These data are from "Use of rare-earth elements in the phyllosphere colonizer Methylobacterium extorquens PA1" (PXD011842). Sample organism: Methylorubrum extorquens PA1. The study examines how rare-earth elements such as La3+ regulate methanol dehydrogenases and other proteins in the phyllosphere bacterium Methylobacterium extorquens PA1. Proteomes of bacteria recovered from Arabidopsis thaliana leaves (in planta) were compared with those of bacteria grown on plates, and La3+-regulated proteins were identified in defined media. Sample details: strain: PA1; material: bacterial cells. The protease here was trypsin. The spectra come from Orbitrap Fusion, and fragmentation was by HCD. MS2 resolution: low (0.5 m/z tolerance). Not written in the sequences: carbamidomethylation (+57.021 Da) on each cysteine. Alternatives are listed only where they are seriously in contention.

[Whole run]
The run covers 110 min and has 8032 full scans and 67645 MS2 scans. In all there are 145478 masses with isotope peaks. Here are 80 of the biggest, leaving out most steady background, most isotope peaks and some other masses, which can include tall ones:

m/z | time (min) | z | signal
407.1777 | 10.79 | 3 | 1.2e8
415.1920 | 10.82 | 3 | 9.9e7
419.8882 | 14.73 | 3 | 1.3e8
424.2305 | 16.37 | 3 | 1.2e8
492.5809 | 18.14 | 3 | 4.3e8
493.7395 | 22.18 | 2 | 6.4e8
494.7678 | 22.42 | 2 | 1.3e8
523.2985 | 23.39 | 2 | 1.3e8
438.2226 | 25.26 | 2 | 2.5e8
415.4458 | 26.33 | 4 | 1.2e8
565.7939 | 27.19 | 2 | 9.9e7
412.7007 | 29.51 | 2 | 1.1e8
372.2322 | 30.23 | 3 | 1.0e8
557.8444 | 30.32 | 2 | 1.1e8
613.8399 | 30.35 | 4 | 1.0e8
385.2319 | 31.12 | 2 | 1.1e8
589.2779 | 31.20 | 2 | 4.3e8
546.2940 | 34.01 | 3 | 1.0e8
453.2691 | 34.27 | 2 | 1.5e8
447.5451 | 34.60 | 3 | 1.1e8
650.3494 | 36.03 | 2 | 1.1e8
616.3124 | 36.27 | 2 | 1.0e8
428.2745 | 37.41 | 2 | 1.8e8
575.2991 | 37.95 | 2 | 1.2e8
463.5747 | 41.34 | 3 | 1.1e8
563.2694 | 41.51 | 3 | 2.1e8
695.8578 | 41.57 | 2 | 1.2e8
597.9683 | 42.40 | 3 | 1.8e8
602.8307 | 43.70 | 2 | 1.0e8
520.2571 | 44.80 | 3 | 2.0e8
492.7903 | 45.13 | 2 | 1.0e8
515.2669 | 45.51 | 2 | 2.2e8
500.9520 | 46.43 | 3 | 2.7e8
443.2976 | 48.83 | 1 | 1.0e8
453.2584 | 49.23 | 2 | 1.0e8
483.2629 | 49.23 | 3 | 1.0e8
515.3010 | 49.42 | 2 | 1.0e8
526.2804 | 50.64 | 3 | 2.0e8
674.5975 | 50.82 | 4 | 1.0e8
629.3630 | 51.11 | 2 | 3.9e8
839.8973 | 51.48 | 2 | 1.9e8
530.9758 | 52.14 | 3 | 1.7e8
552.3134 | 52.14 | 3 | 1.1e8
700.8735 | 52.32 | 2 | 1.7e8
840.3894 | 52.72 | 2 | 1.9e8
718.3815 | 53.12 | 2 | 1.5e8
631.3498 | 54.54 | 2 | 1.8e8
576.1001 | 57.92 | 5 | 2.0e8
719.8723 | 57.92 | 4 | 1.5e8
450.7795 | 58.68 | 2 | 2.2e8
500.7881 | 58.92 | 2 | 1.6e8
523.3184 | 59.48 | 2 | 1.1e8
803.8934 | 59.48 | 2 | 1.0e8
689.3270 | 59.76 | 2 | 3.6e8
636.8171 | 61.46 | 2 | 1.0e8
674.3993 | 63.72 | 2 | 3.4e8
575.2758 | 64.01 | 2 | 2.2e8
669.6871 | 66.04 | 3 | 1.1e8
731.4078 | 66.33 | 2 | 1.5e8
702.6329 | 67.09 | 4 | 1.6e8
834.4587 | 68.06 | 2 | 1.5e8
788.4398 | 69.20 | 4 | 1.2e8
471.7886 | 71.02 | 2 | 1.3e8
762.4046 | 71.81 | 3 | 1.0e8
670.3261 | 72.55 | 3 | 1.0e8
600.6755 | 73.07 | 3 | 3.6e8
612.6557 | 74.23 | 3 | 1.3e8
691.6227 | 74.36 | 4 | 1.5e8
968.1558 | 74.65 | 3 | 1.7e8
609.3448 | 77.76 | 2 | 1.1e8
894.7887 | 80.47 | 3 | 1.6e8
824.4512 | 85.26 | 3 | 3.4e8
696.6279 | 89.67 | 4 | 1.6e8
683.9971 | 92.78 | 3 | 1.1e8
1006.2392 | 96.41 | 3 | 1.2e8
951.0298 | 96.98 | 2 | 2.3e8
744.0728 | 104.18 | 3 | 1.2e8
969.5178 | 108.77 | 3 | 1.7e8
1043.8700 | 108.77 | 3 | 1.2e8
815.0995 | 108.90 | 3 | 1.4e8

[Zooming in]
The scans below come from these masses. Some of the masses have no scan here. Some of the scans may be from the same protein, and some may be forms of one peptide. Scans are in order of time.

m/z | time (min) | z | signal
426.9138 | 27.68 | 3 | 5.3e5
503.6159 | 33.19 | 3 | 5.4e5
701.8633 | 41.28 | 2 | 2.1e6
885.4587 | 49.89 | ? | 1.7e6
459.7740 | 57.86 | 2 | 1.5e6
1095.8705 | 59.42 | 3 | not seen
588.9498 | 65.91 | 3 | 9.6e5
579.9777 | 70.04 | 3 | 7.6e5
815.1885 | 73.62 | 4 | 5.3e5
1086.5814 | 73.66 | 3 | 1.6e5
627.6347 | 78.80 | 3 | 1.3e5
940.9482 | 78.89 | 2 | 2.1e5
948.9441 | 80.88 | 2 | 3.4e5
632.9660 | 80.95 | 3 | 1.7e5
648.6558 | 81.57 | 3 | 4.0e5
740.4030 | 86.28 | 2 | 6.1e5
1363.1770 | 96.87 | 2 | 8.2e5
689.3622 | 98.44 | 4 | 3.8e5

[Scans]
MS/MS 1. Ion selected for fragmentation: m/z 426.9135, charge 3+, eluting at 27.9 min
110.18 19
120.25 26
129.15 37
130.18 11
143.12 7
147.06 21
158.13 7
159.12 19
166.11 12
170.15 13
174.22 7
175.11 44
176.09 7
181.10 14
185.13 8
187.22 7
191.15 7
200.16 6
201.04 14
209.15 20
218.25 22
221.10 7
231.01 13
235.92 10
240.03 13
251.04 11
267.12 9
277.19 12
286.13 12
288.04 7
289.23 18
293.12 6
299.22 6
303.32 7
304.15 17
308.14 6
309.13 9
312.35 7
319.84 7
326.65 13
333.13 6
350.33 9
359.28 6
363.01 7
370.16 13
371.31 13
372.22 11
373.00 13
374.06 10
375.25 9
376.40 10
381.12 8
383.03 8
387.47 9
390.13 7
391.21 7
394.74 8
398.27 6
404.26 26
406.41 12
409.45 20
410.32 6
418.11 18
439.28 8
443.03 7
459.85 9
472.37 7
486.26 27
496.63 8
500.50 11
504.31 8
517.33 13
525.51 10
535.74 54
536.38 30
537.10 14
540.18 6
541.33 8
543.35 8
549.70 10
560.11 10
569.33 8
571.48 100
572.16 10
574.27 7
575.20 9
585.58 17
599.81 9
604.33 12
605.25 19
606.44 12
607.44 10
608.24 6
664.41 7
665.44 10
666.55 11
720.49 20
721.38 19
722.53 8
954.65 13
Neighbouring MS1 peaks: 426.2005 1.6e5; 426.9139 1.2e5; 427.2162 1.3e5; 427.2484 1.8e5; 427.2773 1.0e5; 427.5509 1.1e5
Match: HAVTERLPSLR
Confidence: confident, 99%
Assignments: imm. H = 110.18; y1 = 175.11; b2-H2O = 191.15; b2 = 209.15; b3 = 308.14; b7++ = 404.26; b4 = 409.45; b4 isotope = 410.32; y4 = 472.37; b9++ = 496.63; y9++ = 535.74; y10++ = 571.48; y5 = 585.58

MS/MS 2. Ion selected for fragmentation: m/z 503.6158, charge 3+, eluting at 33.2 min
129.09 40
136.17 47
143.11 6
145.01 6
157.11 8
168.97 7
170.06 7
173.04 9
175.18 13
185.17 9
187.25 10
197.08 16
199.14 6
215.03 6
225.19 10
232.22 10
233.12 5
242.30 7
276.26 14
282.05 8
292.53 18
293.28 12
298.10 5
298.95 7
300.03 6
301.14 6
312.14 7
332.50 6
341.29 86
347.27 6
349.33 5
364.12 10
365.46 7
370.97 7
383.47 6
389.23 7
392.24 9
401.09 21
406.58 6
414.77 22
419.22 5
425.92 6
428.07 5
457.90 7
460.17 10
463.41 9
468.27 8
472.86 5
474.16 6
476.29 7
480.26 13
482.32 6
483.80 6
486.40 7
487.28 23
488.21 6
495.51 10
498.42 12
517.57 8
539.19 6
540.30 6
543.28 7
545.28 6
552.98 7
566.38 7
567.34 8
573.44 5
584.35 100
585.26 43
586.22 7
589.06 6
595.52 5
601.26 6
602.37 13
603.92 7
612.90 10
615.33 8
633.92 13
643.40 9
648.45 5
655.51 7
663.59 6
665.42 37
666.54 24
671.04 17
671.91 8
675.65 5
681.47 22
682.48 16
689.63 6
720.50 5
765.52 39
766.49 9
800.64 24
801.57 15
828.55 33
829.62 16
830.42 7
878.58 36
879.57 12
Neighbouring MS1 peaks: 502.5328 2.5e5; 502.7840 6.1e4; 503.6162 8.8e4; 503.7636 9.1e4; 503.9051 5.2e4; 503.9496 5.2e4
Match: LIRPANYPPGTPGR
Confidence: confident, 99%
Assignments: imm. Y = 136.17; y1-H2O = 157.11; y1 = 175.18; y2 = 232.22; b5++ = 276.26; y7++ = 341.29; b7++ = 414.77; b8++ or b4-NH3 = 463.41; y5 = 487.28; y5 isotope = 488.21; y6-H2O = 566.38; y6-NH3 = 567.34; y6 = 584.35; y6 isotope = 585.26; b6-NH3 = 648.45; b6 = 665.42; y7 = 681.47; b7 = 828.55; b7 isotope = 829.62

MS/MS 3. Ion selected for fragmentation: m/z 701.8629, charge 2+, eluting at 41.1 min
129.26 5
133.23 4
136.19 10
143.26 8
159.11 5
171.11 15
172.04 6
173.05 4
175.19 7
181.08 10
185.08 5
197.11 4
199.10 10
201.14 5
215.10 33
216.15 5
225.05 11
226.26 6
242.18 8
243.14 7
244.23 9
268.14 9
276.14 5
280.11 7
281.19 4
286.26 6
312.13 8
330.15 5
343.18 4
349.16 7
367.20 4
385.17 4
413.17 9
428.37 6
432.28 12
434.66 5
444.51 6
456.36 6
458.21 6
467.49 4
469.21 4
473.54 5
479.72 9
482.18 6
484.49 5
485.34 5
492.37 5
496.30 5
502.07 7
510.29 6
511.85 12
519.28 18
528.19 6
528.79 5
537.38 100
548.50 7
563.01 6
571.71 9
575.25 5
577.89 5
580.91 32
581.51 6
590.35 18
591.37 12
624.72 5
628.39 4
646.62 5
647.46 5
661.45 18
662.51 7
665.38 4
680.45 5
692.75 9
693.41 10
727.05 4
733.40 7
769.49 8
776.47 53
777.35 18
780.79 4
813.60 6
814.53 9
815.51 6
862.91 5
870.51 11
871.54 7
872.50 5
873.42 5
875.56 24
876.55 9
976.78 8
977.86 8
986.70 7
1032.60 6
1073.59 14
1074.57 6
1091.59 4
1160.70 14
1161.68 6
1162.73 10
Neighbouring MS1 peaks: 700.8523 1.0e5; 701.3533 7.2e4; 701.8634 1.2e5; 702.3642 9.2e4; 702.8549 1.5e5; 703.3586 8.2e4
Match: EISPTVDAASGTVR
Confidence: confident, 99%
Assignments: y1 = 175.19; a2 = 215.10; b2-H2O = 225.05; b3-H2O = 312.13; b3 = 330.15; y4 = 432.28; b5-H2O = 510.29; y5 = 519.28; y11++ = 537.38; y12++ = 580.91; y6 = 590.35; y7 = 661.45; y7 isotope = 662.51; parent-H2O++ = 692.75; y8 = 776.47; y8 isotope = 777.35; b8 = 813.60; y9 = 875.56; y9 isotope = 876.55; y11 = 1073.59; y11 isotope = 1074.57; y12 = 1160.70; y12 isotope = 1161.68

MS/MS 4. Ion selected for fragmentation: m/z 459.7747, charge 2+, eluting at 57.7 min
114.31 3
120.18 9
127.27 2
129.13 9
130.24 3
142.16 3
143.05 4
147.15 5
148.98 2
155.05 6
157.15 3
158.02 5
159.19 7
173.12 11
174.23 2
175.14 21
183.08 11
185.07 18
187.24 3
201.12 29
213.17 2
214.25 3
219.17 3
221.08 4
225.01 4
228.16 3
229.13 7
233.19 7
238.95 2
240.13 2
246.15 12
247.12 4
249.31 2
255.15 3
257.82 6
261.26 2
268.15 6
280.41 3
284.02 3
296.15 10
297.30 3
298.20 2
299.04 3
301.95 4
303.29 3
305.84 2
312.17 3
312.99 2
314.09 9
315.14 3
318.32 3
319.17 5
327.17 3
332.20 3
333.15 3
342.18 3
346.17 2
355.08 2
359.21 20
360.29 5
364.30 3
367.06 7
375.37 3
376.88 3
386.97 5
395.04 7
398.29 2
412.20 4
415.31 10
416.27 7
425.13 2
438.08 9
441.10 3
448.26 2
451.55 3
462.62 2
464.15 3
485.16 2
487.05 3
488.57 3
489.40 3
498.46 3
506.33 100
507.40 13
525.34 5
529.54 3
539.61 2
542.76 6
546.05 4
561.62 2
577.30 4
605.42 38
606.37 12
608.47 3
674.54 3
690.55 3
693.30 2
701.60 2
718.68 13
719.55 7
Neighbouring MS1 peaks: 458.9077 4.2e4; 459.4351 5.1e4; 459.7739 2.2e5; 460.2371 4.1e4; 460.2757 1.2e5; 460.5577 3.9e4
Match: EALVFIAR
Confidence: confident, 99%
Assignments: imm. F = 120.18; y1-H2O = 157.15; a2 = 173.12; y1 = 175.14; b2-H2O = 183.08; b2 = 201.12; y2 = 246.15; b3-H2O = 296.15; b3 = 314.09; y3 = 359.21; y3 isotope = 360.29; y4 = 506.33; y4 isotope = 507.40; y5 = 605.42; y5 isotope = 606.37; y6 = 718.68; y6 isotope = 719.55

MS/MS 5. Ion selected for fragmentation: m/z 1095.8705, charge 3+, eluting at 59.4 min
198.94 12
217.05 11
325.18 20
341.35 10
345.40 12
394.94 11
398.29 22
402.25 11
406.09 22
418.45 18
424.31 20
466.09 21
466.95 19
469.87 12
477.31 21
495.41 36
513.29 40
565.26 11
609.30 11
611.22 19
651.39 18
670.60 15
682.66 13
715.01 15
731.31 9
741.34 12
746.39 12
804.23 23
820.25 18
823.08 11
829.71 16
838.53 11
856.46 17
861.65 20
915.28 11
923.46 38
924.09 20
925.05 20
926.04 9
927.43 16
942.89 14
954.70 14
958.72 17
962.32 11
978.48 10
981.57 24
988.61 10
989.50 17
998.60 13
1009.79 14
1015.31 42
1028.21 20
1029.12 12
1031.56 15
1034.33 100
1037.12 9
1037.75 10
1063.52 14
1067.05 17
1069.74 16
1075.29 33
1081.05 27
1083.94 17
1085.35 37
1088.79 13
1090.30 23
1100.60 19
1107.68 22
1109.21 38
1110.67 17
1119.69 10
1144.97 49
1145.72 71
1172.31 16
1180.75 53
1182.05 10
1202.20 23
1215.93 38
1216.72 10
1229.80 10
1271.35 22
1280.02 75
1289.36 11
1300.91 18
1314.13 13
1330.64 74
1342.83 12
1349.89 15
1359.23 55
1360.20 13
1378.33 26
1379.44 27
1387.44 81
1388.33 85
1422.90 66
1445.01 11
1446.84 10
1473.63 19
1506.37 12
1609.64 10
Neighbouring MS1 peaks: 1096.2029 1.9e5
Match: not identified

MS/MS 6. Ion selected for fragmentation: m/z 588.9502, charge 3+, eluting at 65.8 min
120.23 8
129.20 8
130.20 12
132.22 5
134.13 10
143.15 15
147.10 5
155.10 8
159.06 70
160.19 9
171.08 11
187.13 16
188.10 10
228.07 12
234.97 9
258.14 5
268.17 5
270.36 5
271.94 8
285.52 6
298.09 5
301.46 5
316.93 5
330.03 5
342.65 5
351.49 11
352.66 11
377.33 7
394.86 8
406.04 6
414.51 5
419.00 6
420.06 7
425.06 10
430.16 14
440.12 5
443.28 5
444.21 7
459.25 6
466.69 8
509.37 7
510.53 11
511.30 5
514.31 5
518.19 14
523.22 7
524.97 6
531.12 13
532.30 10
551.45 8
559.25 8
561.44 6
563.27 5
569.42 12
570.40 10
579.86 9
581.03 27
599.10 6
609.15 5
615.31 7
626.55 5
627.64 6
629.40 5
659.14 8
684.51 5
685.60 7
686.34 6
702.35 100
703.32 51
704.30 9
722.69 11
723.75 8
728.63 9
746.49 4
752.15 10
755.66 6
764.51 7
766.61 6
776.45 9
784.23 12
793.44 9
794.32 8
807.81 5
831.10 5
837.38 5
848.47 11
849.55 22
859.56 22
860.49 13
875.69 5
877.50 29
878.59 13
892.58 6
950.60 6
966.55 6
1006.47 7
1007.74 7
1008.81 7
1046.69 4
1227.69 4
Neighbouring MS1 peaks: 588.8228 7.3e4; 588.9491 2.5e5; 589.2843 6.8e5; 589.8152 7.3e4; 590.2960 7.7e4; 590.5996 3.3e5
Match: LGPHLEETWPREWD
Confidence: confident, 99%
Assignments: y1 = 134.13; a2 = 143.15; imm. W = 159.06; b2 = 171.08; b3 = 268.17; b5 = 518.19; y13+++ or y8-NH3++ = 551.45; b10++ = 581.03; b6-H2O = 629.40; y5 = 702.35; y5 isotope = 703.32; b7 = 776.45; b8 = 877.50; b8 isotope = 878.59

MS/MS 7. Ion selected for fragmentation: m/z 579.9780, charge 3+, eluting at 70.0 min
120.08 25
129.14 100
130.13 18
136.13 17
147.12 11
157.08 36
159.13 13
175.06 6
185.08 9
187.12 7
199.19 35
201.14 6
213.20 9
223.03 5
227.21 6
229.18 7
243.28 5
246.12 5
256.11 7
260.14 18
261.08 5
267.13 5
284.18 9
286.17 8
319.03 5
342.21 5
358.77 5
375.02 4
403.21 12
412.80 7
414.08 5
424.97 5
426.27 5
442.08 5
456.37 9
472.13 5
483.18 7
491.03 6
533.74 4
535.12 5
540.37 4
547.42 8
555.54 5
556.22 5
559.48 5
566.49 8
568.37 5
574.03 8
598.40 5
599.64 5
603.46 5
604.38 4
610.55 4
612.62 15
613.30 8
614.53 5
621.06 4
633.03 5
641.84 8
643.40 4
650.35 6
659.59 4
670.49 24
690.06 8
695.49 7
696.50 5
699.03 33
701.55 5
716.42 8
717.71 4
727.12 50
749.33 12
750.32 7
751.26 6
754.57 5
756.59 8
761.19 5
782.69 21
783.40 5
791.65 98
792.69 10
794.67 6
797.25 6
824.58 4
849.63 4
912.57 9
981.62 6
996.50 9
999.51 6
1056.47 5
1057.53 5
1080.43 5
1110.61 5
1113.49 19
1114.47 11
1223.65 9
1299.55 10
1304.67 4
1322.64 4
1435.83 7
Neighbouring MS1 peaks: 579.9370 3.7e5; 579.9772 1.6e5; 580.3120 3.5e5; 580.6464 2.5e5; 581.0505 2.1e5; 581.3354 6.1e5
Match: GVEIDRYGFDNIVLK
Confidence: confident, 99%
Assignments: imm. F = 120.08; a2 or y1-H2O = 129.14; imm. Y = 136.13; y1 = 147.12; b2 = 157.08; y2 = 260.14; b3 = 286.17; y7++ = 424.97; y10++ = 612.62; y11++ or b6 = 670.49; y6 = 701.55; y12++ = 727.12; y13-H2O++ = 782.69; y13++ = 791.65

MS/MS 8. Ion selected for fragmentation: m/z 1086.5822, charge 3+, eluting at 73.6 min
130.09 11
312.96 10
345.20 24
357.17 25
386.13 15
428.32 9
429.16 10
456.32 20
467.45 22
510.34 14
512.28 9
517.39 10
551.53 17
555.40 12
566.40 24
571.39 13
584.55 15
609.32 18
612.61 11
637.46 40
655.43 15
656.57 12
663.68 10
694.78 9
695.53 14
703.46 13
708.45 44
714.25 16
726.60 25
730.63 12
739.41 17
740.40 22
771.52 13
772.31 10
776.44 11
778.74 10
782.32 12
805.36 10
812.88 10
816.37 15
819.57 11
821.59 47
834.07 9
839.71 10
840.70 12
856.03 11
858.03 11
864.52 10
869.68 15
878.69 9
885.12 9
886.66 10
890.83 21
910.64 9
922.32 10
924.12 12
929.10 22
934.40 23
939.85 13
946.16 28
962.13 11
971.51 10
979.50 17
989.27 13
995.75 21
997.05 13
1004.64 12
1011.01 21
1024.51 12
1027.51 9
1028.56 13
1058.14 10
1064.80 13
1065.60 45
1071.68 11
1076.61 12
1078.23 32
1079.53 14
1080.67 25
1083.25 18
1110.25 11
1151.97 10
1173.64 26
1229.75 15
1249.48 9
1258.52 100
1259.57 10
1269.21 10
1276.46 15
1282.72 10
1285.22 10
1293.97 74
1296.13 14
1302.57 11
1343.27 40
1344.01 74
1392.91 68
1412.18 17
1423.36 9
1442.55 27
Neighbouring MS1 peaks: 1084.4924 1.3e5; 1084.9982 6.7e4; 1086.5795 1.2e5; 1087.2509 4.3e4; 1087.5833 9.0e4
Match: SGETVVVAGIQFLRPGQHVALAAQDAAPEPTK
Confidence: fairly confident, 90%
Assignments: y1-NH3 = 130.09; y3 = 345.20; b4-H2O or y7++ = 357.17; y4-H2O or b5-H2O = 456.32; y5 = 571.39; y27+++ or b28+++ = 929.10; y19++ or b19-H2O++ = 979.50; b11-NH3 or b20++ = 1024.51; y10 = 1027.51; b23++ = 1151.97; y23++ = 1229.75; y24++ = 1258.52; y13 = 1282.72; y25++ = 1293.97; y26++ = 1343.27; y27++ or b28++ = 1392.91; y28++ = 1442.55

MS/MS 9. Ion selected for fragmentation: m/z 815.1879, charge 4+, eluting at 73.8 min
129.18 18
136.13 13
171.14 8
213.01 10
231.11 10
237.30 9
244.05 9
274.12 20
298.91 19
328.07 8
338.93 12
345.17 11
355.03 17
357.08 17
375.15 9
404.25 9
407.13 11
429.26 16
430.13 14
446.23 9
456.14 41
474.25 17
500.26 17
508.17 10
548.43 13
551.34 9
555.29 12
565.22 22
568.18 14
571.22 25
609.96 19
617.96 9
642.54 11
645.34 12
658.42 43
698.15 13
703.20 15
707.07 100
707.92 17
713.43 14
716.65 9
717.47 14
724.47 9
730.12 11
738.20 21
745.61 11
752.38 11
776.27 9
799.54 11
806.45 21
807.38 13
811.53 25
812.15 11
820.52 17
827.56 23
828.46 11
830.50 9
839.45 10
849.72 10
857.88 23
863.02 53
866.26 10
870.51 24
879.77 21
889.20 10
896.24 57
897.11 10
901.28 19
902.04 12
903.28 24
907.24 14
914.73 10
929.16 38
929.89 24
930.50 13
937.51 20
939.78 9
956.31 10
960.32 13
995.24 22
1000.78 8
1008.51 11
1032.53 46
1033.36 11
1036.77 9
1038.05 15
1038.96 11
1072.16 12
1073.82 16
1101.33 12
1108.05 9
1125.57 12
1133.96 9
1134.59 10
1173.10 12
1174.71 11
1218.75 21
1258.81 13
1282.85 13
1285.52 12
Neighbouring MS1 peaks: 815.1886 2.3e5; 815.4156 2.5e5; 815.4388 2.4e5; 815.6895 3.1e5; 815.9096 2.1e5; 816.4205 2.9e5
The same neutral mass as scan 8, in a different charge state and at about the same time. Shared peaks include that scan's y3, y5 and y13.
Match: SGETVVVAGIQFLRPGQHVALAAQDAAPEPTK
Confidence: confident, 99%
Assignments: b3 = 274.12; y3 = 345.17; b4 = 375.15; y4 or b5 = 474.25; b6-H2O = 555.29; y5 = 571.22; y7 = 713.43; b16++ = 806.45; y25+++ = 863.02; b17++ = 870.51; y26+++ = 896.24; y18++ = 901.28; y27+++ or b28+++ = 929.16; y22++ = 1173.10; y13 = 1282.85

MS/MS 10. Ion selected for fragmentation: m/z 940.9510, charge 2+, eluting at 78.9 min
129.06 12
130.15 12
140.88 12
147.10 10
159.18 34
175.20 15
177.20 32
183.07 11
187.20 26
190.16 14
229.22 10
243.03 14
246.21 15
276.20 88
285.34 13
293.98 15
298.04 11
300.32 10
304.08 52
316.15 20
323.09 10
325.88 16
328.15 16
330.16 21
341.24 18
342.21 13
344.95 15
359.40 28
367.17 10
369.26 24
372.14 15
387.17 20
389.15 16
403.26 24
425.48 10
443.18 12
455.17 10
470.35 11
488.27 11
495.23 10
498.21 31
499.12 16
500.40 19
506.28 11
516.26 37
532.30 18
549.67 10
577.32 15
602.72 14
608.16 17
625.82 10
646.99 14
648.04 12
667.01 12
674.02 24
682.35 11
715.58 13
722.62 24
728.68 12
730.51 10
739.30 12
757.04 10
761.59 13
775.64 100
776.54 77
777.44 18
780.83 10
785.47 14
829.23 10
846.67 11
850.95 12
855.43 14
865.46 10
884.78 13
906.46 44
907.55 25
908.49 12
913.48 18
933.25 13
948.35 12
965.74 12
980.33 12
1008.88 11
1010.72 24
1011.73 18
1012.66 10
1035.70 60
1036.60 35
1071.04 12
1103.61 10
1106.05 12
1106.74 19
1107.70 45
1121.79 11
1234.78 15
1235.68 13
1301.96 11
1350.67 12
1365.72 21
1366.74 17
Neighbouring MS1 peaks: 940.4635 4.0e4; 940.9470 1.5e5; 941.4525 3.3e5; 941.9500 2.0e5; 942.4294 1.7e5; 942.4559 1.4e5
Match: SVEAEMQAEMPTAFIAR
Confidence: confident, 99%
Assignments: a2 = 159.18; y1 = 175.20; b2 = 187.20; y2-NH3 = 229.22; y2 = 246.21; b3 = 316.15; y3 = 359.40; b4-H2O = 369.26; b4 = 387.17; a5 or y4-H2O = 488.27; b5-H2O = 498.21; y4 = 506.28; b5 = 516.26; y5 = 577.32; y7 = 775.64; b8 = 846.67; y8 = 906.46; y8 isotope = 907.55; y9 = 1035.70; y9 isotope = 1036.60; y10 = 1106.74; y11 = 1234.78; y11 isotope = 1235.68; y12 = 1365.72; y12 isotope = 1366.74

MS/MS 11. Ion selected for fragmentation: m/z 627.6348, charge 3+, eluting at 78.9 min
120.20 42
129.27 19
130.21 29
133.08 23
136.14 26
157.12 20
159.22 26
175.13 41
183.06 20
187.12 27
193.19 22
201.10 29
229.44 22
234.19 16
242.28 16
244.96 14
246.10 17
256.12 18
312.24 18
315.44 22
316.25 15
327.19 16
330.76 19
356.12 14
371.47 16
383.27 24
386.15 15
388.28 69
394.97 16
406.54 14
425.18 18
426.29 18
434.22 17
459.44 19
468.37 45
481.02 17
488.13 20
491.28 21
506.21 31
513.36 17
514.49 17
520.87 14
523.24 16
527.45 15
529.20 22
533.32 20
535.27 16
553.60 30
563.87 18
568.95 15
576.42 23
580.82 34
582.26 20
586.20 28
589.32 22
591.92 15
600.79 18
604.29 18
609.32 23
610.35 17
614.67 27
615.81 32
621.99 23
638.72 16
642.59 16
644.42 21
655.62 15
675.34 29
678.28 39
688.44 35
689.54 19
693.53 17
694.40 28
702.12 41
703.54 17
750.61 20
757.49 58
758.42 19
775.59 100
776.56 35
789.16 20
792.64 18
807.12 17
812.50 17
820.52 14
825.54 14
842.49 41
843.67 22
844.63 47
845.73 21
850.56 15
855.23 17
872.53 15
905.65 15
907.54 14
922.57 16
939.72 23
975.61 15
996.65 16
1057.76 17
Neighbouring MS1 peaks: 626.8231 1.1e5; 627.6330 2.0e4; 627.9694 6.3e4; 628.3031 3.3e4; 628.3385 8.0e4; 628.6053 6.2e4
The same neutral mass as scan 10, at another charge and at about the same time. Recurring here: scan 10's b2, y1, y2, y4 and y7.
Match: SVEAEMQAEMPTAFIAR
Confidence: confident, 99%
Assignments: imm. F = 120.20; y1 = 175.13; b2 = 187.12; y2 = 246.10; y7++ or b7++ = 388.28; y4 = 506.21; b10++ or y10++ = 553.60; y6 = 678.28; b13++ = 688.44; y7 = 775.59; y7 isotope = 776.56

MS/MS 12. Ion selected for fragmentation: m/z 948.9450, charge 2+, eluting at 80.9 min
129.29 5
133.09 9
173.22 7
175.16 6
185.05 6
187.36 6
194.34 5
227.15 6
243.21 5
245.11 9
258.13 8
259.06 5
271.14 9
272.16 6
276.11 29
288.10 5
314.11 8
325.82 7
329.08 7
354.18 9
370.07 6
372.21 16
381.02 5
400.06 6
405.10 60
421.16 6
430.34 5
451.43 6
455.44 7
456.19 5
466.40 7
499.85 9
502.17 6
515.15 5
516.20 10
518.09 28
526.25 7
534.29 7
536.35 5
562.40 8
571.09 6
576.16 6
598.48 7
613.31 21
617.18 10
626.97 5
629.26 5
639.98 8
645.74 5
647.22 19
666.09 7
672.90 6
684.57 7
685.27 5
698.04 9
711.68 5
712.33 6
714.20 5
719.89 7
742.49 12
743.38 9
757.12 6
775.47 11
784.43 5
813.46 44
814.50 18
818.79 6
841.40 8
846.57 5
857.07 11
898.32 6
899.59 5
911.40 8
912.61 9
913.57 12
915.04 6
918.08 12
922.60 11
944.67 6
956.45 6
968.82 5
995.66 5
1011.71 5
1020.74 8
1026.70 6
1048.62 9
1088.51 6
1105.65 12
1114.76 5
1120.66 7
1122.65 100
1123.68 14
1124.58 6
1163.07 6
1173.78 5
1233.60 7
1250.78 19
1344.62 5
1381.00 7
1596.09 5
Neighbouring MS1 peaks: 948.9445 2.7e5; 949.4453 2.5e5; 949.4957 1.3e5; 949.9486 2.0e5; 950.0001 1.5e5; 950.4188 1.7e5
Relative to scan 10, the neutral mass is about 15.99 Da heavier. The peaks in common include that scan's b2, b5, b8 and y1. Shifted by that mass: scan 10's y8 to 922.60, y10 to 1122.65, y11 to 1250.78.
Match: SVEAEMQAEM(+15.99)PTAFIAR
Confidence: confident, 98%
Assignments: y1 = 175.16; b2 = 187.36; a3 = 288.10; b5 = 516.20; y11-H2O++ = 617.18; b6-H2O = 629.26; b6 = 647.22; y7 or b7 = 775.47; b8 = 846.57; y8 = 922.60; y10-NH3 or b10-NH3 = 1105.65; y10 = 1122.65; y10 isotope = 1123.68; y11-NH3 = 1233.60; y11 = 1250.78

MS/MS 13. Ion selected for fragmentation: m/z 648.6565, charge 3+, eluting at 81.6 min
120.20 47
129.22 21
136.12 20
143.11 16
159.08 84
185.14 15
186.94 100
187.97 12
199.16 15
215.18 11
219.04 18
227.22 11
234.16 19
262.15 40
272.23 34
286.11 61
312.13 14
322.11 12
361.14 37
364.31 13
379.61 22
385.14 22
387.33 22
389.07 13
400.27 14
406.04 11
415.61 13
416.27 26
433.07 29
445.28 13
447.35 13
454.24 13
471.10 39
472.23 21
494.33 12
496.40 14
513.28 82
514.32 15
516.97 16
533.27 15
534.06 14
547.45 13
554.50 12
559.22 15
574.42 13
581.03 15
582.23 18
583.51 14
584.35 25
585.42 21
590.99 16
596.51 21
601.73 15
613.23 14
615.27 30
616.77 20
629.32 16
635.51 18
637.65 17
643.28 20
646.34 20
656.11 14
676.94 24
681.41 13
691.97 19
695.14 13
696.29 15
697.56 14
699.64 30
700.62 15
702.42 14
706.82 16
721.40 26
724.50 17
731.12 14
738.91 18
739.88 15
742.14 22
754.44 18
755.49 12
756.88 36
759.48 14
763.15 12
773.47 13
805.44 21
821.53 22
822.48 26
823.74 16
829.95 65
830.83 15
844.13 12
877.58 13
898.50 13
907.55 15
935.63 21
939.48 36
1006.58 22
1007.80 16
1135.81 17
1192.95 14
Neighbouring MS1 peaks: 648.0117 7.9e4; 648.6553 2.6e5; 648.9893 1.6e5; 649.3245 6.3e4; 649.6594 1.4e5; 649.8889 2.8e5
Match: DAVFNVYEALTAHPPGDK
Confidence: confident, 99%
Assignments: imm. F = 120.20; imm. Y = 136.12; a2 = 159.08; b2 = 186.94; y2 = 262.15; b3 = 286.11; y7++ = 361.14; y4 = 416.27; y5 = 513.28; y5 isotope = 514.32; b6-NH3 = 629.32; b6 = 646.34; y13++ = 699.64; y7 = 721.40; y14++ = 756.88; y8-NH3 = 805.44; y8 = 822.48; y15++ = 829.95; y10 = 1006.58

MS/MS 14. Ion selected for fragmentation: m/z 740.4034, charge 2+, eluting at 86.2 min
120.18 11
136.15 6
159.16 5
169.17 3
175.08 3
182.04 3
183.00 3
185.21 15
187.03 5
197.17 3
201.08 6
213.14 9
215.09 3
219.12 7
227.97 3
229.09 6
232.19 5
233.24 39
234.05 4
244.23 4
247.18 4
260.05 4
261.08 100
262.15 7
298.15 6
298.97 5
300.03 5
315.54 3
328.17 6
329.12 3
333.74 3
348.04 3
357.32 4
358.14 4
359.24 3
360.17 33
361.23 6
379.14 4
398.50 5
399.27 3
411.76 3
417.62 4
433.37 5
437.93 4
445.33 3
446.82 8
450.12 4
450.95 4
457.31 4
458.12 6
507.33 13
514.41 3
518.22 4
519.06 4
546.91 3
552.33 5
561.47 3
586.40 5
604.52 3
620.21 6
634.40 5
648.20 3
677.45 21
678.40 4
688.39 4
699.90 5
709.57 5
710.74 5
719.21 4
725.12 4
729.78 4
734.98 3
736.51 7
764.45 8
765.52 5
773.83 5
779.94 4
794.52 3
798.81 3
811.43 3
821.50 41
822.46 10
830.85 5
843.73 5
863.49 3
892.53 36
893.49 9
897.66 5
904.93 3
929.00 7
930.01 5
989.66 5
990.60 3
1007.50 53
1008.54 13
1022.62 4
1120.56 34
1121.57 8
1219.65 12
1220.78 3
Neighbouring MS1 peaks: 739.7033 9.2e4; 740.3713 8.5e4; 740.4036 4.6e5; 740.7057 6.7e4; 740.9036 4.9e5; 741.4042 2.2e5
Match: LFVIDAGSGLGAFGR
Confidence: confident, 99%
Assignments: imm. F = 120.18; y1 = 175.08; y2-NH3 = 215.09; y2 = 232.19; a2 = 233.24; b2 = 261.08; b3 = 360.17; y3 = 379.14; a4 = 445.33; y4 = 450.12; y5 = 507.33; y7 = 677.45; y7 isotope = 678.40; y8 = 764.45; y9 = 821.50; y9 isotope = 822.46; y10 = 892.53; y10 isotope = 893.49; y11 = 1007.50; y11 isotope = 1008.54; y12 = 1120.56; y12 isotope = 1121.57; y13 = 1219.65

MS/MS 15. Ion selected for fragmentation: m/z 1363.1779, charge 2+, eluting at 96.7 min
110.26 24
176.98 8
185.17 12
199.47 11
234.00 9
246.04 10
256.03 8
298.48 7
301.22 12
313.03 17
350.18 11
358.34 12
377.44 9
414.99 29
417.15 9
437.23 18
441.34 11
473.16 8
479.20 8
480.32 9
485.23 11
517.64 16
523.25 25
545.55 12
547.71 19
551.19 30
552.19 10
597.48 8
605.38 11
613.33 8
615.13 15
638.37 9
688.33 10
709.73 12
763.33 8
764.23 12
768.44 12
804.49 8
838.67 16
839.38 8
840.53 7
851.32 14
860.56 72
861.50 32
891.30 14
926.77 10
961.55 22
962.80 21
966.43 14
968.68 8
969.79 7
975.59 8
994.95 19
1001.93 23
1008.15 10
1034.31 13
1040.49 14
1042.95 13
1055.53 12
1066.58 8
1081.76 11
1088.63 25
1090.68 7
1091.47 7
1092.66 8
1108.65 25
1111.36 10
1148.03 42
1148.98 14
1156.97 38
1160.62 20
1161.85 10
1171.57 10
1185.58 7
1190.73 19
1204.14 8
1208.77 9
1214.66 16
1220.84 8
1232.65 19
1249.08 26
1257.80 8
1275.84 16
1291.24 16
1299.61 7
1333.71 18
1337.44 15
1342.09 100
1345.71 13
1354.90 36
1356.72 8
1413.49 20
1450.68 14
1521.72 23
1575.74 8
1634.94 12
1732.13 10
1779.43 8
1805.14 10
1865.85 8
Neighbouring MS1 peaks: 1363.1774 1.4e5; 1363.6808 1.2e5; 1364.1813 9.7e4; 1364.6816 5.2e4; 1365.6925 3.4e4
Match: unassigned

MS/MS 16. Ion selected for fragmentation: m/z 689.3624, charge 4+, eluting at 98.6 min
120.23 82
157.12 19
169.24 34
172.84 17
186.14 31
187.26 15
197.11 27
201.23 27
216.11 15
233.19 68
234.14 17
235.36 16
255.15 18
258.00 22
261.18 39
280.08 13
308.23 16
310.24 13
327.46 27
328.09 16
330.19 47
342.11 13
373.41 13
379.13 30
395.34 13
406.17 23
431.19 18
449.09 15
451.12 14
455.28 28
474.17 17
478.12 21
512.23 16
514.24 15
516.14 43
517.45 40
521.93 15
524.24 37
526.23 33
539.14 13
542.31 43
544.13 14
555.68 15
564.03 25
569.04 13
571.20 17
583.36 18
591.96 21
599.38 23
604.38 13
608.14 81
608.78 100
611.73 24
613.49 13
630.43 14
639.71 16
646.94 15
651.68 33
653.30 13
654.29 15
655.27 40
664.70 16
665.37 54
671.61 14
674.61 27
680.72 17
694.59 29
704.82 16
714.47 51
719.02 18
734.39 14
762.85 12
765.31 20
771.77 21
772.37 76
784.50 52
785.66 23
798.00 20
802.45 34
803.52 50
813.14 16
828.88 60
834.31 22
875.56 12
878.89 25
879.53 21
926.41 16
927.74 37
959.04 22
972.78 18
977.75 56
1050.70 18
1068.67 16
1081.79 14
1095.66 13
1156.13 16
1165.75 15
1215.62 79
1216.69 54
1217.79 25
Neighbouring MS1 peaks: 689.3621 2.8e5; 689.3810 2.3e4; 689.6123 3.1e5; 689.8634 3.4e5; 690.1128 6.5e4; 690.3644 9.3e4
Match: LFSPPLFPVTLDVLPCSFAHHGFR
Confidence: confident, 99%
Assignments: imm. F = 120.23; y1-H2O = 157.12; a2 = 233.19; b2 = 261.18; b3-H2O = 330.19; y3 = 379.13; y4 = 516.14; b5 = 542.31; y17+++ = 651.68; y5 = 653.30; b6 or b12-H2O++ = 655.27; y12++ = 714.47; b7 = 802.45; y14++ = 828.88; y15++ = 878.89; y18++ = 1050.70; y10 = 1215.62; y10 isotope = 1216.69

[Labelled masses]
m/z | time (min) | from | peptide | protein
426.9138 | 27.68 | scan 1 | HAVTERLPSLR | Metallophosphoesterase (A0A2N9ASH5)
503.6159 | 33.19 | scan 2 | LIRPANYPPGTPGR | Metallophosphoesterase (A0A2N9ASH5)
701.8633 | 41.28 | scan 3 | EISPTVDAASGTVR | cliA
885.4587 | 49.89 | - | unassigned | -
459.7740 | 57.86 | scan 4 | EALVFIAR | Metallophosphoesterase (A0A2N9ASH5)
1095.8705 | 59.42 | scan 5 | unassigned | -
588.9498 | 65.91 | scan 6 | LGPHLEETWPREWD | Metallophosphoesterase (A0A2N9ASH5)
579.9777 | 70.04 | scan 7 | GVEIDRYGFDNIVLK | cliA
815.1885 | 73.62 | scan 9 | SGETVVVAGIQFLRPGQHVALAAQDAAPEPTK | cliA
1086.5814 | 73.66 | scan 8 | SGETVVVAGIQFLRPGQHVALAAQDAAPEPTK | cliA
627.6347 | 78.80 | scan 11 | SVEAEMQAEMPTAFIAR | MBL fold metallo-hydrolase (A0A1S1P440)
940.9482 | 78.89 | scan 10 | SVEAEMQAEMPTAFIAR | MBL fold metallo-hydrolase (A0A1S1P440)
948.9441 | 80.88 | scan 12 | SVEAEMQAEM(+15.99)PTAFIAR | MBL fold metallo-hydrolase (A0A1S1P440)
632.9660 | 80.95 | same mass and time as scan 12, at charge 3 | SVEAEMQAEM(+15.99)PTAFIAR | MBL fold metallo-hydrolase (A0A1S1P440)
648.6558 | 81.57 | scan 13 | DAVFNVYEALTAHPPGDK | cliA
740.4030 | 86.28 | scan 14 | LFVIDAGSGLGAFGR | MBL fold metallo-hydrolase (A0A1S1P440)
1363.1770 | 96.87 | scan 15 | unassigned | -
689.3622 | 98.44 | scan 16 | LFSPPLFPVTLDVLPCSFAHHGFR | MBL fold metallo-hydrolase (A0A1S1P440)

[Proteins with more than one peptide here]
- Scans 1, 2, 4 and 6: 4 peptides of Metallophosphoesterase (TK0001_3508, A0A2N9ASH5, Methylorubrum extorquens). These scans cover residues 16-26, 74-81, 85-98 and 260-273 of its 273 residues.
- Scans 3, 7, 8, 9 and 13: 4 peptides of RND efflux transporter, MFP subunit (cliA, A0A2N9AKB4, Methylorubrum extorquens). These scans cover residues 219-236, 256-269, 329-343 and 348-379 of its 387 residues.
- Scans 10, 11, 12, 14 and 16: 3 peptides of MBL fold metallo-hydrolase (BK022_16430, A0A1S1P440, Methylorubrum extorquens). These scans cover residues 48-62, 120-143 and 259-275 of its 301 residues.